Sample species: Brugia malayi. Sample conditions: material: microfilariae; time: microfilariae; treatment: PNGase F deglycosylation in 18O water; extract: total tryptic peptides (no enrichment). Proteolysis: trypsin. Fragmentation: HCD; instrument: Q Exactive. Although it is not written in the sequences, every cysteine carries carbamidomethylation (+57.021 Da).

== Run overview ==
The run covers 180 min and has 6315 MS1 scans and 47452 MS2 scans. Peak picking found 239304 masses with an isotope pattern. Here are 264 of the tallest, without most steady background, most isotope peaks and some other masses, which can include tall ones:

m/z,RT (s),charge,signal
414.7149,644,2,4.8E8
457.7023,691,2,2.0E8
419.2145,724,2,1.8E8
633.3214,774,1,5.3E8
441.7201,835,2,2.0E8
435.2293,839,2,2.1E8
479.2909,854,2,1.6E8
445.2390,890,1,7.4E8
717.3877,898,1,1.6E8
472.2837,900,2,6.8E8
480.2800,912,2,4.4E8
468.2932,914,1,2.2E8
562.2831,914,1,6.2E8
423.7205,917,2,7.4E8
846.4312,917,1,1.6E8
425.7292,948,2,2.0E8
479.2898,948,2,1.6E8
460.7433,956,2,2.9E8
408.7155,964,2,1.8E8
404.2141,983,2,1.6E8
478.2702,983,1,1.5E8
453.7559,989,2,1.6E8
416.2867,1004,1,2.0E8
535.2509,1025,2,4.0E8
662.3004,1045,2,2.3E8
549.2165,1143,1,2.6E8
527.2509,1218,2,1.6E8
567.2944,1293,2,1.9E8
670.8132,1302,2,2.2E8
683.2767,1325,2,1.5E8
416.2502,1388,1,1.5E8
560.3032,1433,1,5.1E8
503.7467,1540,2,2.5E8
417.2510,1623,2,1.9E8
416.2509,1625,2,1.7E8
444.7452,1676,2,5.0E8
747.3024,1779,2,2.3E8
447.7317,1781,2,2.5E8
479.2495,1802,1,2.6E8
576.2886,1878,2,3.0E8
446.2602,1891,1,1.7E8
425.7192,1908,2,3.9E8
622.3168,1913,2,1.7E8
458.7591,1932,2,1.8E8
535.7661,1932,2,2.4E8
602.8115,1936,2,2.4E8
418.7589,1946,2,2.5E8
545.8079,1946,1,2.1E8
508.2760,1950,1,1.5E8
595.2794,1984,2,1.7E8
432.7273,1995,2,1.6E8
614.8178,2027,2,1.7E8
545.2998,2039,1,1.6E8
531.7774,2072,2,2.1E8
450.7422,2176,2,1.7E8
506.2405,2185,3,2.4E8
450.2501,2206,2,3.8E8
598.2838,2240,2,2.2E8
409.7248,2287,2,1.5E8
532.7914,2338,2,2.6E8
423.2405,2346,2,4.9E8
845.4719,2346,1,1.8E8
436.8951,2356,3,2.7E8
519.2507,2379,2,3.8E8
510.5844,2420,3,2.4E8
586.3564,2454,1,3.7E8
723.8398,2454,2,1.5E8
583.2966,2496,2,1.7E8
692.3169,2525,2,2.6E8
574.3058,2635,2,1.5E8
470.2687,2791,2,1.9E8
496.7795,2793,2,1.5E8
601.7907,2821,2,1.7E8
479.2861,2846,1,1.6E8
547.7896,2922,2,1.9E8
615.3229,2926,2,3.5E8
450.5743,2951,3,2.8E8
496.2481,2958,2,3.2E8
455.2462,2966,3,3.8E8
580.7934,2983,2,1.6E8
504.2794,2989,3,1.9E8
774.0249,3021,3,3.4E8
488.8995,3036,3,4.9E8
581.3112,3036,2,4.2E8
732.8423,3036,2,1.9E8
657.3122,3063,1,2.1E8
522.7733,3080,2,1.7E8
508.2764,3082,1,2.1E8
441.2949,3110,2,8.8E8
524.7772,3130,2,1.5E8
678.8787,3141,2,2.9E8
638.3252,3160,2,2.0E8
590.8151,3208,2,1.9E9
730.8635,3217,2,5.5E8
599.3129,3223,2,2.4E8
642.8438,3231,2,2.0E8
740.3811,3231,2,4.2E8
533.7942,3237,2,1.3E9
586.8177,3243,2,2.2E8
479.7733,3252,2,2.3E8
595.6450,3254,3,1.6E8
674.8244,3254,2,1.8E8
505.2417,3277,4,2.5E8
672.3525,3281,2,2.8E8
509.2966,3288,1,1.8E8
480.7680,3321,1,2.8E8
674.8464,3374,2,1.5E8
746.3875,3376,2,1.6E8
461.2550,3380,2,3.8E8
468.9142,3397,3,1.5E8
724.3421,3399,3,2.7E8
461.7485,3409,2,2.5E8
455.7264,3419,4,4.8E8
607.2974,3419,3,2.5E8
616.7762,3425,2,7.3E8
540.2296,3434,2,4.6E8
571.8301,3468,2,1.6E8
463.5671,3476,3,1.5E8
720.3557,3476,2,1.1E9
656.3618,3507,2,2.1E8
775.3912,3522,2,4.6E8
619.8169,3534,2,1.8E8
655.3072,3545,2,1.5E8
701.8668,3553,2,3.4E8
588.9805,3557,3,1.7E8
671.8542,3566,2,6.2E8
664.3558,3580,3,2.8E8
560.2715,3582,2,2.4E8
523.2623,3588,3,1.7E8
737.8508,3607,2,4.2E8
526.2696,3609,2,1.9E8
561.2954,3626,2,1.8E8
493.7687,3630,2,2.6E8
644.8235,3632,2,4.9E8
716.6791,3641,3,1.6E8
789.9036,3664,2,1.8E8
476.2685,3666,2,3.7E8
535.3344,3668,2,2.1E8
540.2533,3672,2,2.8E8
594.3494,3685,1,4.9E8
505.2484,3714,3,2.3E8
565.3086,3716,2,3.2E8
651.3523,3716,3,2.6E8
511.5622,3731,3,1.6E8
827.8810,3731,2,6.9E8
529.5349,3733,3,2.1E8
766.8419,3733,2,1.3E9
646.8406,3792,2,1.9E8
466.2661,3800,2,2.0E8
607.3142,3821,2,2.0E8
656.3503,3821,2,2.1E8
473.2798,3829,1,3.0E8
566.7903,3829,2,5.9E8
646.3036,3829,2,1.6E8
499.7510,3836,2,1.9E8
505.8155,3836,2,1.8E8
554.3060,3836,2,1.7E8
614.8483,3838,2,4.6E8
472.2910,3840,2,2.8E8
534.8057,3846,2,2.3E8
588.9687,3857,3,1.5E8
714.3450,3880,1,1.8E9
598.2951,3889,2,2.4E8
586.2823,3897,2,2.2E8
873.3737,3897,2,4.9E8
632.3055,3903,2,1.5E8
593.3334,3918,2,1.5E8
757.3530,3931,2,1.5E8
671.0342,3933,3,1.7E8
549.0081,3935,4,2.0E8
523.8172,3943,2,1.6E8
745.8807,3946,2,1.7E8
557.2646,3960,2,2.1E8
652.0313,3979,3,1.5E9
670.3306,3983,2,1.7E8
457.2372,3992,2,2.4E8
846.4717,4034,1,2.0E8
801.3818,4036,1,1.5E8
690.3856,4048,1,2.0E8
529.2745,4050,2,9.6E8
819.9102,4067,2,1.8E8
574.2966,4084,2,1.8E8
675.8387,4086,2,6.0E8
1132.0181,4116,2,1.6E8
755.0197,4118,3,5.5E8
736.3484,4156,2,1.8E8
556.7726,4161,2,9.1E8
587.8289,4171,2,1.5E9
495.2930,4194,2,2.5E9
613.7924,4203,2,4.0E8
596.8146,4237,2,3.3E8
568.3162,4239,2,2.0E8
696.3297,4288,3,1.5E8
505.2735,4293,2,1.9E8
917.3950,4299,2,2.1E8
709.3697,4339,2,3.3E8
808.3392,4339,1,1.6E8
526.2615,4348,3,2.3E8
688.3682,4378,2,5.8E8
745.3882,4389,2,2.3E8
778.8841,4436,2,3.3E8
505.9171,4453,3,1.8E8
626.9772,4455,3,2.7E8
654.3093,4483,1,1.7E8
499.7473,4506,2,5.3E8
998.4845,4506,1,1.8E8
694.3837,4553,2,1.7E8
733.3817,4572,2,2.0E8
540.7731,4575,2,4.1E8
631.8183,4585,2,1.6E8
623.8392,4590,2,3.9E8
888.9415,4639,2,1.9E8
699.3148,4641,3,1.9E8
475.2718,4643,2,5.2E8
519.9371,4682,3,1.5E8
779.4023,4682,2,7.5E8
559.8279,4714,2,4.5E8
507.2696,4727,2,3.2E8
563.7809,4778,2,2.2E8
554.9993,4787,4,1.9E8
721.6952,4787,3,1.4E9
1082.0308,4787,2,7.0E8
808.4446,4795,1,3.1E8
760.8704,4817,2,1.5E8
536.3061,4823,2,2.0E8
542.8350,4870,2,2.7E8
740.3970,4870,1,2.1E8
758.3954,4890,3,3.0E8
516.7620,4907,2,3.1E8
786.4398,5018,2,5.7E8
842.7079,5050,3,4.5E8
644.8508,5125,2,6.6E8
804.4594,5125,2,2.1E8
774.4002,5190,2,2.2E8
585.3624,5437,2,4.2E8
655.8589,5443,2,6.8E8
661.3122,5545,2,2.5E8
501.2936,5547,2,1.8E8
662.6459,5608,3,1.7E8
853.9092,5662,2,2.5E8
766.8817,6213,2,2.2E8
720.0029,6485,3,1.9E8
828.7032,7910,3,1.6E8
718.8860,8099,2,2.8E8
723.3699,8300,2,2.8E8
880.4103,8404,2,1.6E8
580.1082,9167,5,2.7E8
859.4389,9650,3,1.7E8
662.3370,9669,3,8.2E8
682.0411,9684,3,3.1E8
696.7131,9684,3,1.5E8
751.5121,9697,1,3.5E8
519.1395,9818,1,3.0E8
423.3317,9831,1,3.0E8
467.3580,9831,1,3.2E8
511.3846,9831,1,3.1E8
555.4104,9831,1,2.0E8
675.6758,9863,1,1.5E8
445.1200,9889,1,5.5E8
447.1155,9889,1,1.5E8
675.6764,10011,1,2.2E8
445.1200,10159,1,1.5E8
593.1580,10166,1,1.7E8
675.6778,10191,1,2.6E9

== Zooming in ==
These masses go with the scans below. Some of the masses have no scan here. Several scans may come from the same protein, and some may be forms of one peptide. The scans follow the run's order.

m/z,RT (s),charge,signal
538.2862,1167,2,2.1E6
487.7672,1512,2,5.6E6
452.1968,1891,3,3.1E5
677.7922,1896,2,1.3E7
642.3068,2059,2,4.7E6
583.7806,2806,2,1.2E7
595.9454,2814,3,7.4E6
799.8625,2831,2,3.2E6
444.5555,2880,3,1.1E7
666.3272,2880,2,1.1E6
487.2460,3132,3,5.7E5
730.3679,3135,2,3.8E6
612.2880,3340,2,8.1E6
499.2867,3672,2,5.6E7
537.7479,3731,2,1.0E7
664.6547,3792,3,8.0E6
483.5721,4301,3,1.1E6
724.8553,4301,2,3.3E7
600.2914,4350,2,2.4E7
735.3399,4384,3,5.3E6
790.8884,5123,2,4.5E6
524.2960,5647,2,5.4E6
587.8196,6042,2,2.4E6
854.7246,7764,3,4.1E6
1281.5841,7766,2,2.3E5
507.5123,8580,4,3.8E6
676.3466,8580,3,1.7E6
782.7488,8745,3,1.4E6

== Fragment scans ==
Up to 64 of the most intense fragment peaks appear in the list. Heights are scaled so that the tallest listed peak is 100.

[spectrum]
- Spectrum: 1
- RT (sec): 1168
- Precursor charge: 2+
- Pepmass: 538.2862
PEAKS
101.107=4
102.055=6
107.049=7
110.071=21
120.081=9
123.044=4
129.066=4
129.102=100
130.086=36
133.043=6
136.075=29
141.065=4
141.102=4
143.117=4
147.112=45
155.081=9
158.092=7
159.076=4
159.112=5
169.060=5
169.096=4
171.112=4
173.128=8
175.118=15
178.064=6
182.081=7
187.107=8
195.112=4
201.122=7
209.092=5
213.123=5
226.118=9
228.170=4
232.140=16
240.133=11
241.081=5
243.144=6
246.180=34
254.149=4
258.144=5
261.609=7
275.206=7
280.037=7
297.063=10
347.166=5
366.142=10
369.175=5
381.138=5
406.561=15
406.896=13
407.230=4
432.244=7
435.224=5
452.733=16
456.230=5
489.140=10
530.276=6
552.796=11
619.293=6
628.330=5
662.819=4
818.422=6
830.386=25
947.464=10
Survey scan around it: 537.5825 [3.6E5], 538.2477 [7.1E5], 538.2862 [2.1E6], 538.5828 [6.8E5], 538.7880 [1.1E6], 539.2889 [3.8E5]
Suggested sequence: KEEGTVADVK, probability 99%
Peaks accounted for: y1 = 147.112 | y2 = 246.180 | y4 = 432.244 | y8 = 818.422 | y9 = 947.464 | b2 = 258.144 | b8 = 830.386 | y1-H2O = 129.102 | y1-NH3 = 130.086 | y2-H2O = 228.170 | b2-H2O = 240.133 | b3-H2O = 369.175 | b9-H2O++ = 456.230 | a1 = 101.107 | Imm-E = 102.055

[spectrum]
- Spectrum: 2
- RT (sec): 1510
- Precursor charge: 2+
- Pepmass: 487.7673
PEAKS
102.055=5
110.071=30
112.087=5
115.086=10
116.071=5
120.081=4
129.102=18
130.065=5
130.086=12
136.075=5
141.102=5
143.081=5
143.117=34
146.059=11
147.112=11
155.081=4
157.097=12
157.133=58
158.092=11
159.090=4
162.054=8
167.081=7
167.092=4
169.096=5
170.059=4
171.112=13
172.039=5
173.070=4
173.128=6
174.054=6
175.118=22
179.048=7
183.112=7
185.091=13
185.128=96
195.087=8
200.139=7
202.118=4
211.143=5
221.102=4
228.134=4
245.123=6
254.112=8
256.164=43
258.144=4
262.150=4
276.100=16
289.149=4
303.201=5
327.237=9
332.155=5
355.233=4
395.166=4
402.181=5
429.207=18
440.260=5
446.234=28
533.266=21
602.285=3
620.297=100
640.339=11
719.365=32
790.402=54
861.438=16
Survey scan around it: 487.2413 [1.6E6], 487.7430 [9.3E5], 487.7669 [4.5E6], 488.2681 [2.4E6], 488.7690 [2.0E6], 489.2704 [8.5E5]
Suggested sequence: LAAVSSPSSR, probability 99%
Peaks accounted for: y1 = 175.118 | y2 = 262.150 | y4 = 446.234 | y5 = 533.266 | y6 = 620.297 | y7 = 719.365 | y8 = 790.402 | y9 = 861.438 | b2 = 185.128 | b3 = 256.164 | b4 = 355.233 | y1-NH3 = 158.092 | y2-NH3 = 245.123 | y3-NH3 = 332.155 | y4-NH3 = 429.207 | y6-H2O = 602.285 | a2 = 157.133 | a4 = 327.237 | int(AA-CO) = 115.086 | int(AA) = 143.081 | int(AV-CO) = 143.117 | int(SP-CO) = 157.097 | int(SP-H2O) = 167.081 | int(AV) = 171.112 | int(SP) = 185.091 | int(AVS) = 258.144 | Imm-R-NH3 = 112.087

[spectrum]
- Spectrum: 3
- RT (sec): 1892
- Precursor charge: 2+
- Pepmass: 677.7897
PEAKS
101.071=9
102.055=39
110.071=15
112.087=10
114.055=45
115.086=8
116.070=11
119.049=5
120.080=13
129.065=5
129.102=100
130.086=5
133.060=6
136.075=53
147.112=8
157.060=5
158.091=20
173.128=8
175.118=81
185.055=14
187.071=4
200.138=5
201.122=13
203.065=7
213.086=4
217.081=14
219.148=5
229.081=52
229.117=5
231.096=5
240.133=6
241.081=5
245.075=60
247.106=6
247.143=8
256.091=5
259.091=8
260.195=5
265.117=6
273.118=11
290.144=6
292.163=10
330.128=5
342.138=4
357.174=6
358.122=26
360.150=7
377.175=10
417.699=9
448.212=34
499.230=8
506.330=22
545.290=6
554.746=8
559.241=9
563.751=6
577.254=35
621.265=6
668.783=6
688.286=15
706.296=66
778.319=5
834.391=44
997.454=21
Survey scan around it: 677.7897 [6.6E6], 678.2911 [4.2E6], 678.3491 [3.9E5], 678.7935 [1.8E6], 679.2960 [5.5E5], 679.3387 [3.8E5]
Suggested sequence: (+42.01)-ADEYKEEASDR, probability 99%
Peaks accounted for: y1 = 175.118 | y2 = 290.144 | y3 = 377.175 | y4 = 448.212 | y5 = 577.254 | y6 = 706.296 | y7 = 834.391 | y7++ = 417.699 | y8 = 997.454 | y8++ = 499.230 | y9++ = 563.751 | y10++ = 621.265 | b1 = 114.055 | b2 = 229.081 | b3 = 358.122 | b6 = 778.319 | y1-NH3 = 158.091 | y2-NH3 = 273.118 | y3-NH3 = 360.150 | y5-H2O = 559.241 | y6-H2O = 688.286 | y9-H2O++ = 554.746 | a3 = 330.128 | prec-H2O++ = 668.783 | int(SD-H2O) = 185.055 | int(SD) = 203.065 | int(DE-CO) = 217.081 | int(EE-CO) = 231.096 | int(EE-H2O) = 241.081 | int(DE) = 245.075 | int(EE) = 259.091 | int(YK) = 292.163 | Imm-E = 102.055 | Imm-R-NH3 = 112.087 | Imm-Y = 136.075

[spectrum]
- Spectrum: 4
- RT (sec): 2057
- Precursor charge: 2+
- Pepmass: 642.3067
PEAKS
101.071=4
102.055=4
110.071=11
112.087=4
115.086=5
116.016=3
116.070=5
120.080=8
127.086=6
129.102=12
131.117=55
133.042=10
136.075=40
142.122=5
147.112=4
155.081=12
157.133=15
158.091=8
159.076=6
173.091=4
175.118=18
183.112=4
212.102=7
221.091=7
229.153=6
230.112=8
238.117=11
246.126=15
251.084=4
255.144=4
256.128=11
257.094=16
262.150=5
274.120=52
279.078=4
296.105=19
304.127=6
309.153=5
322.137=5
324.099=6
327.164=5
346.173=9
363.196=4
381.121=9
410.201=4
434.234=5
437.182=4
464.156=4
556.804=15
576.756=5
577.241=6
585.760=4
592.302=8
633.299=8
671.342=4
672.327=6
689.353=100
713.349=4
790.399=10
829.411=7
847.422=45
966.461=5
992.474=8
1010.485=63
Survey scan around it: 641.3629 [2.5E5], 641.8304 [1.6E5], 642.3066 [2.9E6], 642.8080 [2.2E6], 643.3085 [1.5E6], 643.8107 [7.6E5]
Suggested sequence: LCYGTPGTATSR, probability 99%
Peaks accounted for: y1 = 175.118 | y2 = 262.150 | y3 = 363.196 | y4 = 434.234 | y6 = 592.302 | y7 = 689.353 | y8 = 790.399 | y9 = 847.422 | y10 = 1010.485 | y11++ = 585.760 | b2 = 274.120 | b3 = 437.182 | y1-NH3 = 158.091 | y3-NH3 = 346.173 | y7-H2O = 671.342 | y7-NH3 = 672.327 | y9-H2O = 829.411 | y10-H2O = 992.474 | y11-H2O++ = 576.756 | b5-H2O = 577.241 | a2 = 246.126 | prec-H2O++ = 633.299 | int(PG-CO) = 127.086 | int(PG) = 155.081 | int(GT) = 159.076 | int(TA) = 173.091 | int(GTA-H2O) = 212.102 | int(YG) = 221.091 | int(GTA) = 230.112 | int(GTP-H2O) = 238.117 | int(GTP) = 256.128 | int(CY-CO) = 296.105 | int(YGT-H2O) = 304.127 | int(YGT) = 322.137 | int(CY) = 324.099 | int(PGTA) = 327.164 | int(CYG) = 381.121 | Imm-R-NH3 = 112.087 | Imm-C(cam) = 133.042 | Imm-Y = 136.075

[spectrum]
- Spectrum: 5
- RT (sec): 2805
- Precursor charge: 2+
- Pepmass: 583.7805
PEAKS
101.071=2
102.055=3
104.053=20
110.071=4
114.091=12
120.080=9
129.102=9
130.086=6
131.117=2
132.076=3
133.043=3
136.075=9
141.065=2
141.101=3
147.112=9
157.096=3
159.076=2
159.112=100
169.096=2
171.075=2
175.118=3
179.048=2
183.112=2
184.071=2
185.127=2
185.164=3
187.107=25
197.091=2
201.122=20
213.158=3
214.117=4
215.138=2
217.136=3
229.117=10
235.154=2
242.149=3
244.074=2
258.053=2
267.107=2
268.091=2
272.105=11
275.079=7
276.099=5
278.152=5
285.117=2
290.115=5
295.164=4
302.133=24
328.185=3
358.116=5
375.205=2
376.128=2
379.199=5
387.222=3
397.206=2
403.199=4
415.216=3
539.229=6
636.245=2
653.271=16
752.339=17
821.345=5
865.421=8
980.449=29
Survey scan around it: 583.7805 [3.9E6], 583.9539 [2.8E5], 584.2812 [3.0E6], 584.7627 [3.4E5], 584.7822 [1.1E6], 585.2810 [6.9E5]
Suggested sequence: SVDLVNCTMK, probability 99%
Peaks accounted for: y1 = 147.112 | y2 = 278.152 | y3 = 379.199 | y4 = 539.229 | y5 = 653.271 | y6 = 752.339 | y7 = 865.421 | y8 = 980.449 | b2 = 187.107 | b3 = 302.133 | b4 = 415.216 | y1-H2O = 129.102 | y1-NH3 = 130.086 | y5-NH3 = 636.245 | b2-H2O = 169.096 | b4-H2O = 397.206 | a2 = 159.112 | a4 = 387.222 | int(LV-CO) = 185.164 | int(DL-CO) = 201.122 | int(LV) = 213.158 | int(VN) = 214.117 | int(DL) = 229.117 | int(NC) = 275.079 | int(VDL) = 328.185 | int(NCT-H2O) = 358.116 | int(NCT) = 376.128 | Imm-M = 104.053 | Imm-C(cam) = 133.043

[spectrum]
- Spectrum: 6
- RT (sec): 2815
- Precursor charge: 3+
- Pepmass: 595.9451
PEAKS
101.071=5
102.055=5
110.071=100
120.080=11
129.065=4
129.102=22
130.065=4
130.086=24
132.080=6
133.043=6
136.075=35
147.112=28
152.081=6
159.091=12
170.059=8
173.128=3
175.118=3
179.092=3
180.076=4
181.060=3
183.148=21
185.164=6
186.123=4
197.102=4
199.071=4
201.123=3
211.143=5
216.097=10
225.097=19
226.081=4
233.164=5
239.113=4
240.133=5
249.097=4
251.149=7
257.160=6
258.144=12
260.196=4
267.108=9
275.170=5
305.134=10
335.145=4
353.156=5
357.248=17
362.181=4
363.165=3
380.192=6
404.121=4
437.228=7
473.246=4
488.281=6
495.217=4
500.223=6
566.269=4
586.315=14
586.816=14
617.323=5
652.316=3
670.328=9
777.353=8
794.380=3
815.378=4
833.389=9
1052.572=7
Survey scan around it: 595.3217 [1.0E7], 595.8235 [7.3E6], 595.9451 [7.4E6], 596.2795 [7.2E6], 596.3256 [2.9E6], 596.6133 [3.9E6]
Suggested sequence: WLHEIDTNCENVQK, probability 99%
Peaks accounted for: y1 = 147.112 | y2 = 275.170 | y4 = 488.281 | y5 = 617.323 | y6 = 777.353 | b3 = 437.228 | b4 = 566.269 | b6 = 794.380 | y1-H2O = 129.102 | y1-NH3 = 130.086 | y2-H2O = 257.160 | y2-NH3 = 258.144 | int(LHE-H2O) = 362.181 | int(LHE) = 380.192 | int(NCE) = 404.121 | int(HEID) = 495.217 | Imm-Q = 101.071 | Imm-E = 102.055 | Imm-H = 110.071 | Imm-C(cam) = 133.043 | Imm-W = 159.091
Another precursor seems to contribute: HSQFIGYPIK (2+, m/z 595.32): b2 = 225.097 | y2 = 260.196 | b3 = 353.156 | y3 = 357.248 | b4 = 500.223 | b6 = 670.328 | b7 = 833.389 | y9 = 1052.572

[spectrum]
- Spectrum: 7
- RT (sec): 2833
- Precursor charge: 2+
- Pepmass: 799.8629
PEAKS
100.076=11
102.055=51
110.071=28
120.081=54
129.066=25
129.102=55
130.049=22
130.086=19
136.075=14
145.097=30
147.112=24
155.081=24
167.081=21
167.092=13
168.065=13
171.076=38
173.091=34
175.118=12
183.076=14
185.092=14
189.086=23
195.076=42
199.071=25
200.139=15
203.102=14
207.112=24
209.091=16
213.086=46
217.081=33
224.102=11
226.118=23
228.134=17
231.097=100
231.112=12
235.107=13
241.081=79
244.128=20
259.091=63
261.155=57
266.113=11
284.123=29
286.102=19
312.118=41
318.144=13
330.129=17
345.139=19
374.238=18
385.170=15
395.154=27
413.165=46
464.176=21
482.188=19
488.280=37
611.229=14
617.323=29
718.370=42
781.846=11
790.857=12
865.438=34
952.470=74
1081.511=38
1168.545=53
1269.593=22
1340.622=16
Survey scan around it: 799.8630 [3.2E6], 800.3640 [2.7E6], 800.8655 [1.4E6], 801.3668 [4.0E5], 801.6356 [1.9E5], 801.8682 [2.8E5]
Suggested sequence: EEATSESFTENLNK, probability 99%
Peaks accounted for: y1 = 147.112 | y2 = 261.155 | y3 = 374.238 | y4 = 488.280 | y5 = 617.323 | y6 = 718.370 | y7 = 865.438 | y8 = 952.470 | y9 = 1081.511 | y10 = 1168.545 | y11 = 1269.593 | y12 = 1340.622 | b2 = 259.091 | b3 = 330.129 | y1-H2O = 129.102 | y1-NH3 = 130.086 | y2-NH3 = 244.128 | b2-H2O = 241.081 | b3-H2O = 312.118 | b4-H2O = 413.165 | a1 = 102.055 | a2 = 231.097 | prec-H2O++ = 790.857 | int(AT-CO) = 145.097 | int(AT-H2O) = 155.081 | int(TS-H2O) = 171.076 | int(AT) = 173.091 | int(TS) = 189.086 | int(SE-H2O) = 199.071 | int(NL-CO) = 200.139 | int(SF-CO) = 207.112 | int(SE) = 217.081 | int(NL) = 228.134 | int(SF) = 235.107 | int(TEN) = 345.139 | Imm-F = 120.081

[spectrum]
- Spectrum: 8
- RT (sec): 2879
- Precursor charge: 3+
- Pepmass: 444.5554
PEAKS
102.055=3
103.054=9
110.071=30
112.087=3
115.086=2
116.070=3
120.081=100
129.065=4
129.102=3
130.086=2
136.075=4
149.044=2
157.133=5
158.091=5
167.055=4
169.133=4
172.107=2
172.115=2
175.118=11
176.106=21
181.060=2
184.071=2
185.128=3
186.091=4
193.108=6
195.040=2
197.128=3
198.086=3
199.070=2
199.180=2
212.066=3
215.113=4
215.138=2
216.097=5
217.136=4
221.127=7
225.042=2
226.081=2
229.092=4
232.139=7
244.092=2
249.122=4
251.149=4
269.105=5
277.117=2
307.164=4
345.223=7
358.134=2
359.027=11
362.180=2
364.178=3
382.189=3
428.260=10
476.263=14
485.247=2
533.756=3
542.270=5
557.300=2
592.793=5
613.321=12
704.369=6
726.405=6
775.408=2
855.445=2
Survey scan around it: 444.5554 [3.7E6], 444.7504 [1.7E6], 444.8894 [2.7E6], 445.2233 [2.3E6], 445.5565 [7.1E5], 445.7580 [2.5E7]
Suggested sequence: FTNNELHMIGR, probability 99%
Peaks accounted for: y1 = 175.118 | y2 = 232.139 | y3 = 345.223 | y4 = 476.263 | y5 = 613.321 | y5++ = 307.164 | y6 = 726.405 | y7 = 855.445 | y8++ = 485.247 | y9++ = 542.270 | y10++ = 592.793 | b2 = 249.122 | y1-NH3 = 158.091 | y2-NH3 = 215.113 | y9-NH3++ = 533.756 | a2 = 221.127 | int(TN-H2O) = 198.086 | int(TN) = 216.097 | int(NE-H2O) = 226.081 | int(NN) = 229.092 | int(NE) = 244.092 | int(LH) = 251.149 | int(HM) = 269.105 | int(NNE) = 358.134 | int(LHM) = 382.189 | Imm-E = 102.055 | Imm-H = 110.071 | Imm-R-NH3 = 112.087 | Imm-F = 120.081

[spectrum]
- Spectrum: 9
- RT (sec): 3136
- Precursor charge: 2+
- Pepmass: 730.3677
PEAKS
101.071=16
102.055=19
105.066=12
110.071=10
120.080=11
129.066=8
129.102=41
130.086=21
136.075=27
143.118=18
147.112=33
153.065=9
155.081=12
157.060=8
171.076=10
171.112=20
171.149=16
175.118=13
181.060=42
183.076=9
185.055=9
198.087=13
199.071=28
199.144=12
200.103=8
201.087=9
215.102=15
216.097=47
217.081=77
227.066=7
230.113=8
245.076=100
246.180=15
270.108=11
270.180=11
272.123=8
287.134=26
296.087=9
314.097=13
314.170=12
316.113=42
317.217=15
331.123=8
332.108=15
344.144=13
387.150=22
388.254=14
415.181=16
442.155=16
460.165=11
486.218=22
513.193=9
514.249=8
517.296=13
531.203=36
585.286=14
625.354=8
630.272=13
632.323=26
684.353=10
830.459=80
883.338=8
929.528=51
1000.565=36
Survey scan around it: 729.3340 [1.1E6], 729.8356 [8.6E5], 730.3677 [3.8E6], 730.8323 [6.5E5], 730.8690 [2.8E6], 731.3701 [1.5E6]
Suggested sequence: DESQAVVVDEAAVK, probability 99%
Peaks accounted for: y1 = 147.112 | y2 = 246.180 | y3 = 317.217 | y4 = 388.254 | y5 = 517.296 | y6 = 632.323 | y8 = 830.459 | y9 = 929.528 | y10 = 1000.565 | b2 = 245.076 | b3 = 332.108 | b4 = 460.165 | b5 = 531.203 | b6 = 630.272 | y1-H2O = 129.102 | y1-NH3 = 130.086 | b2-H2O = 227.066 | b3-H2O = 314.097 | b4-H2O = 442.155 | b5-H2O = 513.193 | a2 = 217.081 | int(AV-CO) = 143.118 | int(AV) = 171.112 | int(VV-CO) = 171.149 | int(EA-H2O) = 183.076 | int(SQ-H2O) = 198.087 | int(VV) = 199.144 | int(QA) = 200.103 | int(EA) = 201.087 | int(VD) = 215.102 | int(SQ) = 216.097 | int(AVV) = 270.180 | int(EAA) = 272.123 | int(SQA) = 287.134 | int(VVD) = 314.170 | int(DEA) = 316.113 | int(VDE) = 344.144 | int(DEAA) = 387.150 | int(VDEA) = 415.181 | Imm-Q = 101.071 | Imm-E = 102.055

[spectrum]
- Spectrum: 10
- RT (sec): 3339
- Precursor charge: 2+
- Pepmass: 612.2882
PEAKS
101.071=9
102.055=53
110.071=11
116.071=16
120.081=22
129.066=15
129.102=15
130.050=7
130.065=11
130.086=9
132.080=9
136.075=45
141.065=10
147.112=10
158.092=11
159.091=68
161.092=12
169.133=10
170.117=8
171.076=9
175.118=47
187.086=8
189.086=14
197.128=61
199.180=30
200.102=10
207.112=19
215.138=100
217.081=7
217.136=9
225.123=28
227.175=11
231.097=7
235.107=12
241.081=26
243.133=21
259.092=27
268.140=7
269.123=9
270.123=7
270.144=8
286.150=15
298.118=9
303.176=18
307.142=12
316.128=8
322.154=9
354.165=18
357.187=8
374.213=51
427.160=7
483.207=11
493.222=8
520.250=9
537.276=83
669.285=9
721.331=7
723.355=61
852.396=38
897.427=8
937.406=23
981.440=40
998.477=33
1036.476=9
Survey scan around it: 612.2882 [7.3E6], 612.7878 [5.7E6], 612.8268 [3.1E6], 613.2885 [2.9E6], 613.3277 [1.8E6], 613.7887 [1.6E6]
Suggested sequence: ELEEWYAQR, probability 99%
Peaks accounted for: y1 = 175.118 | y2 = 303.176 | y3 = 374.213 | y4 = 537.276 | y5 = 723.355 | y6 = 852.396 | y7 = 981.440 | b2 = 243.133 | y1-NH3 = 158.092 | y2-NH3 = 286.150 | y3-NH3 = 357.187 | y4-NH3 = 520.250 | b2-H2O = 225.123 | b3-H2O = 354.165 | b4-H2O = 483.207 | b5-H2O = 669.285 | a1 = 102.055 | a2 = 215.138 | int(AQ) = 200.102 | int(YA-CO) = 207.112 | int(EE-CO) = 231.097 | int(YA) = 235.107 | int(EE-H2O) = 241.081 | int(EE) = 259.092 | int(EW-H2O) = 298.118 | int(EW) = 316.128 | Imm-Q = 101.071 | Imm-Y = 136.075 | Imm-W = 159.091

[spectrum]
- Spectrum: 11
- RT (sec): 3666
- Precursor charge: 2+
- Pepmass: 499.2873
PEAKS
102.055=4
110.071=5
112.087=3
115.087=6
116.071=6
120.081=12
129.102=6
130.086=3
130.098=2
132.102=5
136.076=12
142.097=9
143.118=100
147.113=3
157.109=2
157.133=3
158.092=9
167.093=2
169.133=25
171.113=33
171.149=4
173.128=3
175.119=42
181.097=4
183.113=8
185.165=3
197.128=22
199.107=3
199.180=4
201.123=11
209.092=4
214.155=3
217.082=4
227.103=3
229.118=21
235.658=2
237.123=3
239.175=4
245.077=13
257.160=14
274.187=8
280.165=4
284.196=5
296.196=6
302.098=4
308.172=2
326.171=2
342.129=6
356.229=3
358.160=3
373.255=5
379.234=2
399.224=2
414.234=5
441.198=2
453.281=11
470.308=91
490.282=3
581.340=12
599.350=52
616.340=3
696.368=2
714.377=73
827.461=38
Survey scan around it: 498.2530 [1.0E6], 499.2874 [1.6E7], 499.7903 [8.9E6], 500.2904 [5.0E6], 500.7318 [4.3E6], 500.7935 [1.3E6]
Suggested sequence: GLLDEPVVR, probability 99%
Peaks accounted for: y1 = 175.119 | y2 = 274.187 | y3 = 373.255 | y4 = 470.308 | y4++ = 235.658 | y5 = 599.350 | y6 = 714.377 | y7 = 827.461 | y7++ = 414.234 | b2 = 171.113 | b3 = 284.196 | b4 = 399.224 | y1-H2O = 157.109 | y1-NH3 = 158.092 | y2-NH3 = 257.160 | y3-NH3 = 356.229 | y4-NH3 = 453.281 | y5-H2O = 581.340 | y6-H2O = 696.368 | a2 = 143.118 | prec-H2O++ = 490.282 | int(PV-CO) = 169.133 | int(PV) = 197.128 | int(EP-CO) = 199.107 | int(LD-CO) = 201.123 | int(EP-H2O) = 209.092 | int(DE-CO) = 217.082 | int(EP) = 227.103 | int(LD) = 229.118 | int(DE) = 245.077 | int(PVV) = 296.196 | int(EPV) = 326.171 | int(DEP) = 342.129 | int(LDE) = 358.160 | int(DEPV) = 441.198 | Imm-E = 102.055 | Imm-R-NH3 = 112.087

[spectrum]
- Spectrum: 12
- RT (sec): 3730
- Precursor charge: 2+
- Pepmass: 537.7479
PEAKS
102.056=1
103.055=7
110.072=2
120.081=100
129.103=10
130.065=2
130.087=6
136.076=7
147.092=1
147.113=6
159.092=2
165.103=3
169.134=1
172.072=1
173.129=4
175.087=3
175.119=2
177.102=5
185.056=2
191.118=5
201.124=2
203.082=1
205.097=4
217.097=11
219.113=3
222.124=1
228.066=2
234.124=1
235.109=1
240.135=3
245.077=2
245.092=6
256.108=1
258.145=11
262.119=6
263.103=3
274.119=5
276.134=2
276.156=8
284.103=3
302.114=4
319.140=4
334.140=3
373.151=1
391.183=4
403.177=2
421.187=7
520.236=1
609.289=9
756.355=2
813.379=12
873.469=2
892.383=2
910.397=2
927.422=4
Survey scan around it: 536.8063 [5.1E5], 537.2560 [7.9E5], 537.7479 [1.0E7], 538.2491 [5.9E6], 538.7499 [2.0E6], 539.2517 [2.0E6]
Suggested sequence: FNGFAFDEK, probability 99%
Peaks accounted for: y1 = 147.113 | y2 = 276.156 | y3 = 391.183 | y5 = 609.289 | y6 = 756.355 | y7 = 813.379 | y8 = 927.422 | b2 = 262.119 | b3 = 319.140 | y1-H2O = 129.103 | y1-NH3 = 130.087 | y2-H2O = 258.145 | y4-H2O = 520.236 | y8-NH3 = 910.397 | b2-NH3 = 245.092 | b3-NH3 = 302.114 | a2 = 234.124 | int(NG) = 172.072 | int(GF-CO) = 177.102 | int(FA-CO) = 191.118 | int(GF) = 205.097 | int(FA) = 219.113 | int(FD-CO) = 235.109 | int(DE) = 245.077 | int(FD) = 263.103 | int(GFA) = 276.134 | int(AFD) = 334.140 | Imm-E = 102.056 | Imm-F = 120.081

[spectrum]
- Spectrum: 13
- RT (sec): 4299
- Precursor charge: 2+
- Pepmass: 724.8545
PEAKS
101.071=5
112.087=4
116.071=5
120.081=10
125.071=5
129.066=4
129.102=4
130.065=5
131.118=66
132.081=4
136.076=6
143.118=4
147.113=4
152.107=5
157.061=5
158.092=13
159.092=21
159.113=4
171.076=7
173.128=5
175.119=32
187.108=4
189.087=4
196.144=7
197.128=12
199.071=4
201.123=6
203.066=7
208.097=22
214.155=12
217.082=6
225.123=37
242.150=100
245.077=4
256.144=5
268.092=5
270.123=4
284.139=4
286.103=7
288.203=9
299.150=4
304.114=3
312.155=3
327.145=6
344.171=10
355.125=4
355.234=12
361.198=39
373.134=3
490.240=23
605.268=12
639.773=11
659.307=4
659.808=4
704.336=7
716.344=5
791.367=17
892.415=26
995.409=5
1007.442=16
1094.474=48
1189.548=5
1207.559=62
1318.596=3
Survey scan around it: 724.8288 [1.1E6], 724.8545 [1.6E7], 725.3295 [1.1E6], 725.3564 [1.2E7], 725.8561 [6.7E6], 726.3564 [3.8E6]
Suggested sequence: LQLSDTSVDEWR, probability 99%
Peaks accounted for: y1 = 175.119 | y2 = 361.198 | y3 = 490.240 | y4 = 605.268 | y5 = 704.336 | y6 = 791.367 | y7 = 892.415 | y8 = 1007.442 | y9 = 1094.474 | y10 = 1207.559 | b2 = 242.150 | b3 = 355.234 | y1-NH3 = 158.092 | y2-NH3 = 344.171 | y10-H2O = 1189.548 | y11-NH3 = 1318.596 | y11-H2O++ = 659.307 | b2-NH3 = 225.123 | a2 = 214.155 | prec-NH3++ = 716.344 | int(SV-CO) = 159.113 | int(TS-H2O) = 171.076 | int(LS-CO) = 173.128 | int(SV) = 187.108 | int(TS) = 189.087 | int(DT-H2O) = 199.071 | int(LS) = 201.123 | int(SD) = 203.066 | int(DT) = 217.082 | int(DE) = 245.077 | int(SDT-H2O) = 286.103 | int(SDT) = 304.114 | Imm-Q = 101.071 | Imm-R-NH3 = 112.087 | Imm-W = 159.092 | y11-H2O++ isotope = 659.808

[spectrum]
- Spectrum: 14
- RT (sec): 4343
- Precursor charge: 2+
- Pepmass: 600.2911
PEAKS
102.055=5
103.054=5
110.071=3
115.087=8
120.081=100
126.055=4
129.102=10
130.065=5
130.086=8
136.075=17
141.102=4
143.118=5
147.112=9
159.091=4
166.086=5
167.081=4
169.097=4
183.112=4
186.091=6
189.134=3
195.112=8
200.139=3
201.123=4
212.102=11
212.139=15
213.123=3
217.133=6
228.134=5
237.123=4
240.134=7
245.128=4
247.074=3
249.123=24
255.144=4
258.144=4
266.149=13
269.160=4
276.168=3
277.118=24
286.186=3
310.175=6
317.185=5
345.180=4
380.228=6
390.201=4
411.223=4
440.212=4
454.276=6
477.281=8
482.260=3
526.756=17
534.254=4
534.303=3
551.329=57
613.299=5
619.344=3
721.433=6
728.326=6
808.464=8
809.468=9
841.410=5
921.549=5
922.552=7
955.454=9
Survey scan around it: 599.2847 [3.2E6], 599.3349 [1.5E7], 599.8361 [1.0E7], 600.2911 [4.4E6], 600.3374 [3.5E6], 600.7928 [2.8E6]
Suggested sequence: FPNLDMATYK, probability 99%
Peaks accounted for: y1 = 147.112 | y2 = 310.175 | y3 = 411.223 | y4 = 482.260 | y5 = 613.299 | y6 = 728.326 | y7 = 841.410 | y8 = 955.454 | y9++ = 526.756 | b2 = 245.128 | y1-H2O = 129.102 | y1-NH3 = 130.086 | a2 = 217.133 | int(PNLD) = 440.212 | Imm-F = 120.081 | Imm-Y = 136.075

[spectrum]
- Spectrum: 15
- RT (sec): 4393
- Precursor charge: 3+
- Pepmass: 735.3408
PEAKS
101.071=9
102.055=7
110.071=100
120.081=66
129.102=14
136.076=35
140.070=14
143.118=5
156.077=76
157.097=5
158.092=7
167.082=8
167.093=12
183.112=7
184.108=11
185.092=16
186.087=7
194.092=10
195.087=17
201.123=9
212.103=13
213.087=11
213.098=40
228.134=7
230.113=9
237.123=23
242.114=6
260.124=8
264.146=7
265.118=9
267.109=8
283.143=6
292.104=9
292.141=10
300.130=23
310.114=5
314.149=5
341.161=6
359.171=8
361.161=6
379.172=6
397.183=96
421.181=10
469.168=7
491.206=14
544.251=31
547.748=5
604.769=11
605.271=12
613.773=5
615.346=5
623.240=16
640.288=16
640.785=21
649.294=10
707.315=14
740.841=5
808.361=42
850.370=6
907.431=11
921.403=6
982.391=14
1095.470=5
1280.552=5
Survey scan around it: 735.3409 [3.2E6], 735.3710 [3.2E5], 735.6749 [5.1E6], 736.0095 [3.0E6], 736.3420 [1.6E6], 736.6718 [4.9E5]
Suggested sequence: QTFPGHESDINAVTYFPSGH, probability 99%
Peaks accounted for: y1 = 156.077 | y2 = 213.098 | y3 = 300.130 | y4 = 397.183 | y5 = 544.251 | y6 = 707.315 | y7 = 808.361 | y8 = 907.431 | b2 = 230.113 | b11++ = 613.773 | b12++ = 649.294 | y2-H2O = 195.087 | y4-H2O = 379.172 | b2-H2O = 212.103 | b2-NH3 = 213.087 | b3-H2O = 359.171 | b9-NH3 = 982.391 | b9-H2O++ = 491.206 | b10-NH3 = 1095.470 | b10-H2O++ = 547.748 | b11-H2O++ = 604.769 | b12-NH3 = 1280.552 | b12-H2O++ = 640.288 | b12-NH3++ = 640.785 | b14-NH3++ = 740.841 | a1 = 101.071 | int(PS-CO) = 157.097 | int(NA-CO) = 158.092 | int(PS-H2O) = 167.082 | int(VT-H2O) = 183.112 | int(PS) = 185.092 | int(NA) = 186.087 | int(VT) = 201.123 | int(IN) = 228.134 | int(TY-CO) = 237.123 | int(PSG) = 242.114 | int(TY) = 265.118 | int(HE) = 267.109 | int(PGH) = 292.141 | int(PGHE) = 421.181 | int(HESD) = 469.168 | int(PGHESD) = 623.240 | Imm-E = 102.055 | Imm-H = 110.071 | Imm-F = 120.081 | Imm-Y = 136.076 | b11-H2O++ isotope = 605.271

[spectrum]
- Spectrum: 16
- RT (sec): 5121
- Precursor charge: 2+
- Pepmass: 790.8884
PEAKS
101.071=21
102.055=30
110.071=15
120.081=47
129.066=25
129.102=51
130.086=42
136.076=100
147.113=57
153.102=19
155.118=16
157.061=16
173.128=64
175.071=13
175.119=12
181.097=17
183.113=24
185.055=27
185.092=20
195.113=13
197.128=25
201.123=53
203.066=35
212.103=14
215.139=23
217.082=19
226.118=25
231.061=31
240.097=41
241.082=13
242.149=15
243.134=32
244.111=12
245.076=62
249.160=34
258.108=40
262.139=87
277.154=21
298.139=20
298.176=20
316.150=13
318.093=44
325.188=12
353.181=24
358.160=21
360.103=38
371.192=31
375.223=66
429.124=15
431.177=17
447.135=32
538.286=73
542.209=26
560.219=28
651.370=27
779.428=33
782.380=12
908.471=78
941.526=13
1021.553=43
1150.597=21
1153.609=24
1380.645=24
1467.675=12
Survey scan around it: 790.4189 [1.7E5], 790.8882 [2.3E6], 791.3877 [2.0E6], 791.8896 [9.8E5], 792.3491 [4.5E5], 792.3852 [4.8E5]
Suggested sequence: LSDDEIEQLYLDK, probability 99%
Peaks accounted for: y1 = 147.113 | y2 = 262.139 | y3 = 375.223 | y4 = 538.286 | y5 = 651.370 | y6 = 779.428 | y7 = 908.471 | y8 = 1021.553 | y9 = 1150.597 | y11 = 1380.645 | y12 = 1467.675 | b2 = 201.123 | b3 = 316.150 | b4 = 431.177 | b5 = 560.219 | y1-H2O = 129.102 | y1-NH3 = 130.086 | b2-H2O = 183.113 | b3-H2O = 298.139 | b5-H2O = 542.209 | a2 = 173.128 | prec-NH3++ = 782.380 | int(SD-CO) = 175.071 | int(SD-H2O) = 185.055 | int(SD) = 203.066 | int(EI-CO) = 215.139 | int(DE-CO) = 217.082 | int(DD) = 231.061 | int(EQ-H2O) = 240.097 | int(QL) = 242.149 | int(EI) = 243.134 | int(DE) = 245.076 | int(LY-CO) = 249.160 | int(EQ) = 258.108 | int(LY) = 277.154 | int(SDD) = 318.093 | int(IEQ-H2O) = 353.181 | int(DEI) = 358.160 | int(DDE) = 360.103 | int(IEQ) = 371.192 | int(SDDE) = 447.135 | Imm-Q = 101.071 | Imm-E = 102.055 | Imm-Y = 136.076

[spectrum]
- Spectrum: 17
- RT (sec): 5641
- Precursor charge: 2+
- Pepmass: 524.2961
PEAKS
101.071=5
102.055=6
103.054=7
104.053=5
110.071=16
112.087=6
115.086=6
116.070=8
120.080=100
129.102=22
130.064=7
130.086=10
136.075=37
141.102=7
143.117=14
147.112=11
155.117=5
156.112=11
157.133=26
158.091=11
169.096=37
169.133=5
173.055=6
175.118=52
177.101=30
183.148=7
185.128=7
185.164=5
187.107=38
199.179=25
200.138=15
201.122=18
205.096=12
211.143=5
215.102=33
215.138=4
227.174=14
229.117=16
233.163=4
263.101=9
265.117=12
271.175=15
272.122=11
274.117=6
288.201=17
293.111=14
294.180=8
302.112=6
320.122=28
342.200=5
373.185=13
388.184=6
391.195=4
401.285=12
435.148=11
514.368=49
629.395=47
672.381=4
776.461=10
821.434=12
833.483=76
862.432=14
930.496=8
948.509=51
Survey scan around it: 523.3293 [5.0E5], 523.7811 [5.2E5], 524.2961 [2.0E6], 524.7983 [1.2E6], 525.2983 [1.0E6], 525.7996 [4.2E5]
Suggested sequence: VDGFDLLLR, probability 99%
Peaks accounted for: y1 = 175.118 | y2 = 288.201 | y3 = 401.285 | y4 = 514.368 | y5 = 629.395 | y6 = 776.461 | y7 = 833.483 | y8 = 948.509 | b2 = 215.102 | b3 = 272.122 | y1-NH3 = 158.091 | y2-NH3 = 271.175 | y8-H2O = 930.496 | a2 = 187.107 | int(DG) = 173.055 | int(GF-CO) = 177.101 | int(LL-CO) = 199.179 | int(DL-CO) = 201.122 | int(GF) = 205.096 | int(LL) = 227.174 | int(DL) = 229.117 | int(FD) = 263.101 | int(DGF) = 320.122 | int(DLL) = 342.200 | int(DGFD) = 435.148 | Imm-R-NH3 = 112.087 | Imm-F = 120.080

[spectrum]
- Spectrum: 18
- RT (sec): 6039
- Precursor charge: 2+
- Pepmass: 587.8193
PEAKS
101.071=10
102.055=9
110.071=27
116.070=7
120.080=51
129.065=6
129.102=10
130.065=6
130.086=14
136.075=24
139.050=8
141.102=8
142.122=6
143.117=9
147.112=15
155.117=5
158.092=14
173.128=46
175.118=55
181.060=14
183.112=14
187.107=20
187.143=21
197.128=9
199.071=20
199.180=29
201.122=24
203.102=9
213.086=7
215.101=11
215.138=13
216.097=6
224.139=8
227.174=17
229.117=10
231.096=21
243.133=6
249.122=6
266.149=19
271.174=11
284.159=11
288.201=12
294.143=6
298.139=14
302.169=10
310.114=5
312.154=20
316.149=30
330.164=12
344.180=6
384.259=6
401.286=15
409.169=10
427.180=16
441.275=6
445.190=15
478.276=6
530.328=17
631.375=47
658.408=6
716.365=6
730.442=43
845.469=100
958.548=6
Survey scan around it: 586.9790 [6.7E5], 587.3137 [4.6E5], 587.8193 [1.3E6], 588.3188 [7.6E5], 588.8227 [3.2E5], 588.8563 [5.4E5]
Suggested sequence: (+42.01)-SSIDVTEILR, probability 99%
Peaks accounted for: y1 = 175.118 | y2 = 288.201 | y3 = 401.286 | y4 = 530.328 | y5 = 631.375 | y6 = 730.442 | y7 = 845.469 | y8 = 958.548 | b3 = 330.164 | b4 = 445.190 | y1-NH3 = 158.092 | y2-NH3 = 271.174 | y3-NH3 = 384.259 | b2-H2O = 199.071 | b3-H2O = 312.154 | b4-H2O = 427.180 | a1 = 102.055 | a3 = 302.169 | int(SI-CO) = 173.128 | int(SI-H2O) = 183.112 | int(DV-CO) = 187.107 | int(IL-CO) = 199.180 | int(SI) = 201.122 | int(TE-CO) = 203.102 | int(TE-H2O) = 213.086 | int(DV) = 215.101 | int(EI-CO) = 215.138 | int(IL) = 227.174 | int(ID) = 229.117 | int(TE) = 231.096 | int(EI) = 243.133 | int(SID-H2O) = 298.139 | int(SID) = 316.149 | int(TEI) = 344.180

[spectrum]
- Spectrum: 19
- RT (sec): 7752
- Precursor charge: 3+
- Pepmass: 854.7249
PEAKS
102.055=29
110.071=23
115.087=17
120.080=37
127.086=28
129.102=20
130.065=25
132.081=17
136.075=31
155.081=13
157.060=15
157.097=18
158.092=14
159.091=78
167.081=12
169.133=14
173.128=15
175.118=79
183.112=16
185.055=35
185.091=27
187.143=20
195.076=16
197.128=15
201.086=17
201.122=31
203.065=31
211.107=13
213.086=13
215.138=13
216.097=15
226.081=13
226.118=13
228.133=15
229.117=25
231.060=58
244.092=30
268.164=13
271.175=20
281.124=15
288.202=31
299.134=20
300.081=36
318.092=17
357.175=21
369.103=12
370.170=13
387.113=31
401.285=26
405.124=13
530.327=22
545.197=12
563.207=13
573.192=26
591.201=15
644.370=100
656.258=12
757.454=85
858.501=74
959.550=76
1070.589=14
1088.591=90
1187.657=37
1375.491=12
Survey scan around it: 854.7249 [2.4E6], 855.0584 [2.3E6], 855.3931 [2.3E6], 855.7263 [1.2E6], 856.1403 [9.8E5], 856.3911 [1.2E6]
Suggested sequence: DDSSWGDGGPSNAEVETTINEILR, probability 99%
Peaks accounted for: y1 = 175.118 | y2 = 288.202 | y3 = 401.285 | y4 = 530.327 | y5 = 644.370 | y6 = 757.454 | y7 = 858.501 | y8 = 959.550 | y9 = 1088.591 | y10 = 1187.657 | b2 = 231.060 | b3 = 318.092 | b4 = 405.124 | b5 = 591.201 | b14 = 1375.491 | y1-NH3 = 158.092 | y2-NH3 = 271.175 | y9-H2O = 1070.589 | b3-H2O = 300.081 | b4-H2O = 387.113 | b5-H2O = 573.192 | a2 = 203.065 | a5 = 563.207 | int(GP-CO) = 127.086 | int(GP) = 155.081 | int(PS-CO) = 157.097 | int(PS-H2O) = 167.081 | int(PS) = 185.091 | int(TI-CO) = 187.143 | int(TI-H2O) = 197.128 | int(AE) = 201.086 | int(EV-CO) = 201.122 | int(EV-H2O) = 211.107 | int(TI) = 215.138 | int(NE-CO) = 216.097 | int(NE-H2O) = 226.081 | int(IN) = 228.133 | int(EV) = 229.117 | int(NE) = 244.092 | int(PSN-H2O) = 281.124 | int(PSN) = 299.134 | int(INE) = 357.175 | int(PSNA) = 370.170 | Imm-E = 102.055 | Imm-W = 159.091

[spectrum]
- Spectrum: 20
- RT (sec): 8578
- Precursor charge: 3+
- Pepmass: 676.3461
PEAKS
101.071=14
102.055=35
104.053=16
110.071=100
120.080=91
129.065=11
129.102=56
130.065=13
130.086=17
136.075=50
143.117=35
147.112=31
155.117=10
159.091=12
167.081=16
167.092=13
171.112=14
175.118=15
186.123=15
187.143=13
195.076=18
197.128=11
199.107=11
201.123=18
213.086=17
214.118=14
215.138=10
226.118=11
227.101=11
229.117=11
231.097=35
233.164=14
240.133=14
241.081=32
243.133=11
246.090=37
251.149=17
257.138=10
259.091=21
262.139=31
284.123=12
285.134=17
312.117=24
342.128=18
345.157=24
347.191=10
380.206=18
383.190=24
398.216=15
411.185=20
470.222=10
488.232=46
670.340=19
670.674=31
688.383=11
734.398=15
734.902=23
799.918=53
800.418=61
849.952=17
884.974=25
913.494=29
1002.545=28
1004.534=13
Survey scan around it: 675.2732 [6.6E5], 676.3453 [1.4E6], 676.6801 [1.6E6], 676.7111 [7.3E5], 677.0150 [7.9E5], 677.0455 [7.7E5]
Suggested sequence: EEAVMNVLHFLQKPEDK, probability 90%
Peaks accounted for: y1 = 147.112 | y2 = 262.139 | y4 = 488.232 | y8 = 1004.534 | y12++ = 734.398 | y13++ = 799.918 | y15++ = 884.974 | b2 = 259.091 | y1-H2O = 129.102 | y1-NH3 = 130.086 | y4-H2O = 470.222 | b2-H2O = 241.081 | b3-H2O = 312.117 | b4-H2O = 411.185 | a1 = 102.055 | a2 = 231.097 | prec-H2O+++ = 670.340 | prec-NH3+++ = 670.674 | int(AV-CO) = 143.117 | int(AV) = 171.112 | int(NV-CO) = 186.123 | int(PE-CO) = 199.107 | int(NV) = 214.118 | int(PE) = 227.101 | int(MN) = 246.090 | int(LH) = 251.149 | int(HF-CO) = 257.138 | int(HF) = 285.134 | int(PED) = 342.128 | int(VMN) = 345.157 | int(LHF) = 398.216 | Imm-Q = 101.071 | Imm-M = 104.053 | Imm-H = 110.071 | Imm-F = 120.080 | y12++ isotope = 734.902 | y13++ isotope = 800.418

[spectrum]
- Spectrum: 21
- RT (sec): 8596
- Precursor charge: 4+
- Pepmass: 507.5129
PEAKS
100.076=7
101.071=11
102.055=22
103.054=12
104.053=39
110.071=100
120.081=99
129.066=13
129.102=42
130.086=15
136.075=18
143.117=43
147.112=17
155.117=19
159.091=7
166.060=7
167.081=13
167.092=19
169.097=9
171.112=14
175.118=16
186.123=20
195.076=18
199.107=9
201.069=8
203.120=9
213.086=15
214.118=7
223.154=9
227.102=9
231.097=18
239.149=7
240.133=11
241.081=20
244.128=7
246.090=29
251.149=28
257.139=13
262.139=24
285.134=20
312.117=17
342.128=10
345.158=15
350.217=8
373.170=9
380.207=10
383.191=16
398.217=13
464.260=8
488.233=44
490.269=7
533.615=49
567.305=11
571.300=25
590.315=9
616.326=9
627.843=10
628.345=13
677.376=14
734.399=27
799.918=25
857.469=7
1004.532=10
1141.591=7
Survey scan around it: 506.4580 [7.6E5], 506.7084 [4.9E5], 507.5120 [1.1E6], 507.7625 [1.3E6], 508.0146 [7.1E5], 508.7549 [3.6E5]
Same neutral mass as scan 20, at another charge and at about the same time. Recurring here: that scan's y1, y2, y4, y8, y12++ and y13++.
Suggested sequence: EEAVMNVLHFLQKPEDK, probability 99%
Peaks accounted for: y1 = 147.112 | y2 = 262.139 | y4 = 488.233 | y5 = 616.326 | y7 = 857.469 | y8 = 1004.532 | y9 = 1141.591 | y9++ = 571.300 | y10++ = 627.843 | y11++ = 677.376 | y12++ = 734.399 | y13++ = 799.918 | y13+++ = 533.615 | y15+++ = 590.315 | y1-H2O = 129.102 | y1-NH3 = 130.086 | y2-H2O = 244.128 | y3-H2O = 373.170 | b2-H2O = 241.081 | b3-H2O = 312.117 | a1 = 102.055 | a2 = 231.097 | int(AV-CO) = 143.117 | int(AV) = 171.112 | int(NV-CO) = 186.123 | int(PE-CO) = 199.107 | int(NV) = 214.118 | int(LH-CO) = 223.154 | int(PE) = 227.102 | int(MN) = 246.090 | int(LH) = 251.149 | int(HF-CO) = 257.139 | int(HF) = 285.134 | int(PED) = 342.128 | int(VMN) = 345.158 | int(VLH) = 350.217 | int(LHF) = 398.217 | int(NVLH) = 464.260 | Imm-Q = 101.071 | Imm-M = 104.053 | Imm-H = 110.071 | Imm-F = 120.081 | y10++ isotope = 628.345

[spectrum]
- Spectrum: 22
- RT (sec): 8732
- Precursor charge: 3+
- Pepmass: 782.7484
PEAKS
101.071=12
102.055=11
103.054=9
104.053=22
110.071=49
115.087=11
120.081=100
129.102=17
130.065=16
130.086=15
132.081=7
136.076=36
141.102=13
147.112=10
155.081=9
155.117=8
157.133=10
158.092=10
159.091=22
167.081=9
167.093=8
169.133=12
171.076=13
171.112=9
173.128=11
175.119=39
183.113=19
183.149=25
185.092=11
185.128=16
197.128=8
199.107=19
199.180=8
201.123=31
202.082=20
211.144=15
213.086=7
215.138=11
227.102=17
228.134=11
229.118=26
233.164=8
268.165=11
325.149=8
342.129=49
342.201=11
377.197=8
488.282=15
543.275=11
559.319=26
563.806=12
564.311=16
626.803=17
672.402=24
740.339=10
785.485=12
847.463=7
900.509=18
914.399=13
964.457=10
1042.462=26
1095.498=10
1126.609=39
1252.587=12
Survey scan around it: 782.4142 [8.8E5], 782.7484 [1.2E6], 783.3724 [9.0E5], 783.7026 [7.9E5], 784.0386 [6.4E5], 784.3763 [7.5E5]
Suggested sequence: IDISNLSTATTTPEDILAALER selected as M+2, probability 90%
Peaks accounted for: y1 = 175.119 | y4 = 488.282 | y5 = 559.319 | y6 = 672.402 | y7 = 785.485 | y8 = 900.509 | y10 = 1126.609 | y10++ = 563.806 | b2 = 229.118 | b3 = 342.201 | b5 = 543.275 | y1-NH3 = 158.092 | a2 = 201.123 | int(PED) = 342.129 | Imm-E = 102.055 | y10++ isotope = 564.311

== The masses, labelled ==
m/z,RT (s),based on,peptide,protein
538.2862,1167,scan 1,KEEGTVADVK,Bm8921 (A0A0J9XNK3)
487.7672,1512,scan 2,LAAVSSPSSR,Bm8921 (A0A0J9XNK3)
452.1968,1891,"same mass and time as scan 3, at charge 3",(+42.01)-ADEYKEEASDR,Bm8921 (A0A0J9XNK3)
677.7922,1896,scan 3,(+42.01)-ADEYKEEASDR,Bm8921 (A0A0J9XNK3)
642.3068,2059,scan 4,LCYGTPGTATSR,Bm8921 (A0A0J9XNK3)
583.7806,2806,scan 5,SVDLVNCTMK,Bm8921 (A0A0J9XNK3)
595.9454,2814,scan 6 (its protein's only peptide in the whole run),WLHEIDTNCENVQK,bma-rab-35 (rests on one peptide)
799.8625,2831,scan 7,EEATSESFTENLNK,Bm8921 (A0A0J9XNK3)
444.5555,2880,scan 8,FTNNELHMIGR,Bm8921 (A0A0J9XNK3)
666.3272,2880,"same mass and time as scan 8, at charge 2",FTNNELHMIGR,Bm8921 (A0A0J9XNK3)
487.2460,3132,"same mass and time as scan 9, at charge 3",DESQAVVVDEAAVK,Beta-catenin-like protein 1 (A0A4E9FJV3)
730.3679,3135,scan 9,DESQAVVVDEAAVK,Beta-catenin-like protein 1 (A0A4E9FJV3)
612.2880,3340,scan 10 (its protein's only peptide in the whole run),ELEEWYAQR,Bma-clic-1 (rests on one peptide)
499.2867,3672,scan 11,GLLDEPVVR,Bm8921 (A0A0J9XNK3)
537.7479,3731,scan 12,FNGFAFDEK,Bm8921 (A0A0J9XNK3)
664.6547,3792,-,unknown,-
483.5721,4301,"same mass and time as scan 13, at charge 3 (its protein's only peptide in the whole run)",LQLSDTSVDEWR,Bma-ile-2 (rests on one peptide)
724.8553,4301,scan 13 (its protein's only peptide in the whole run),LQLSDTSVDEWR,Bma-ile-2 (rests on one peptide)
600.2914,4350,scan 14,FPNLDMATYK,Bm8921 (A0A0J9XNK3)
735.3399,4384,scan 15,QTFPGHESDINAVTYFPSGH,bma-gpb-1
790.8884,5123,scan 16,LSDDEIEQLYLDK,Beta-catenin-like protein 1 (A0A4E9FJV3)
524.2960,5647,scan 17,VDGFDLLLR,Beta-catenin-like protein 1 (A0A4E9FJV3)
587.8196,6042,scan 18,(+42.01)-SSIDVTEILR,Beta-catenin-like protein 1 (A0A4E9FJV3)
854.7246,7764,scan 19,DDSSWGDGGPSNAEVETTINEILR,Bm8921 (A0A0J9XNK3)
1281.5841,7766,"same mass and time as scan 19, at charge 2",DDSSWGDGGPSNAEVETTINEILR,Bm8921 (A0A0J9XNK3)
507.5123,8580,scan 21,EEAVMNVLHFLQKPEDK,Bm8921 (A0A0J9XNK3)
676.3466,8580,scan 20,EEAVMNVLHFLQKPEDK,Bm8921 (A0A0J9XNK3)
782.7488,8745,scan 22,IDISNLSTATTTPEDILAALER selected as M+2,Beta-catenin-like protein 1 (A0A4E9FJV3)

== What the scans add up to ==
- Scans 1, 2, 3, 4, 5, 7, 8, 11, 12, 14, 19, 20 and 21: 12 peptides of Bm8921 (Bm8921, A0A0J9XNK3). These scans cover residues 2-12, 33-42, 60-73, 103-111, 123-132, 169-180, 187-195, 209-219, 230-246, 339-372 and 382-391 of its 408 residues.
- Scans 9, 16, 17, 18 and 22: 5 peptides of Beta-catenin-like protein 1 (Bm3408, A0A4E9FJV3). These scans cover residues 1149-1158, 1170-1205, 1407-1415 and 1579-1591 of its 1673 residues.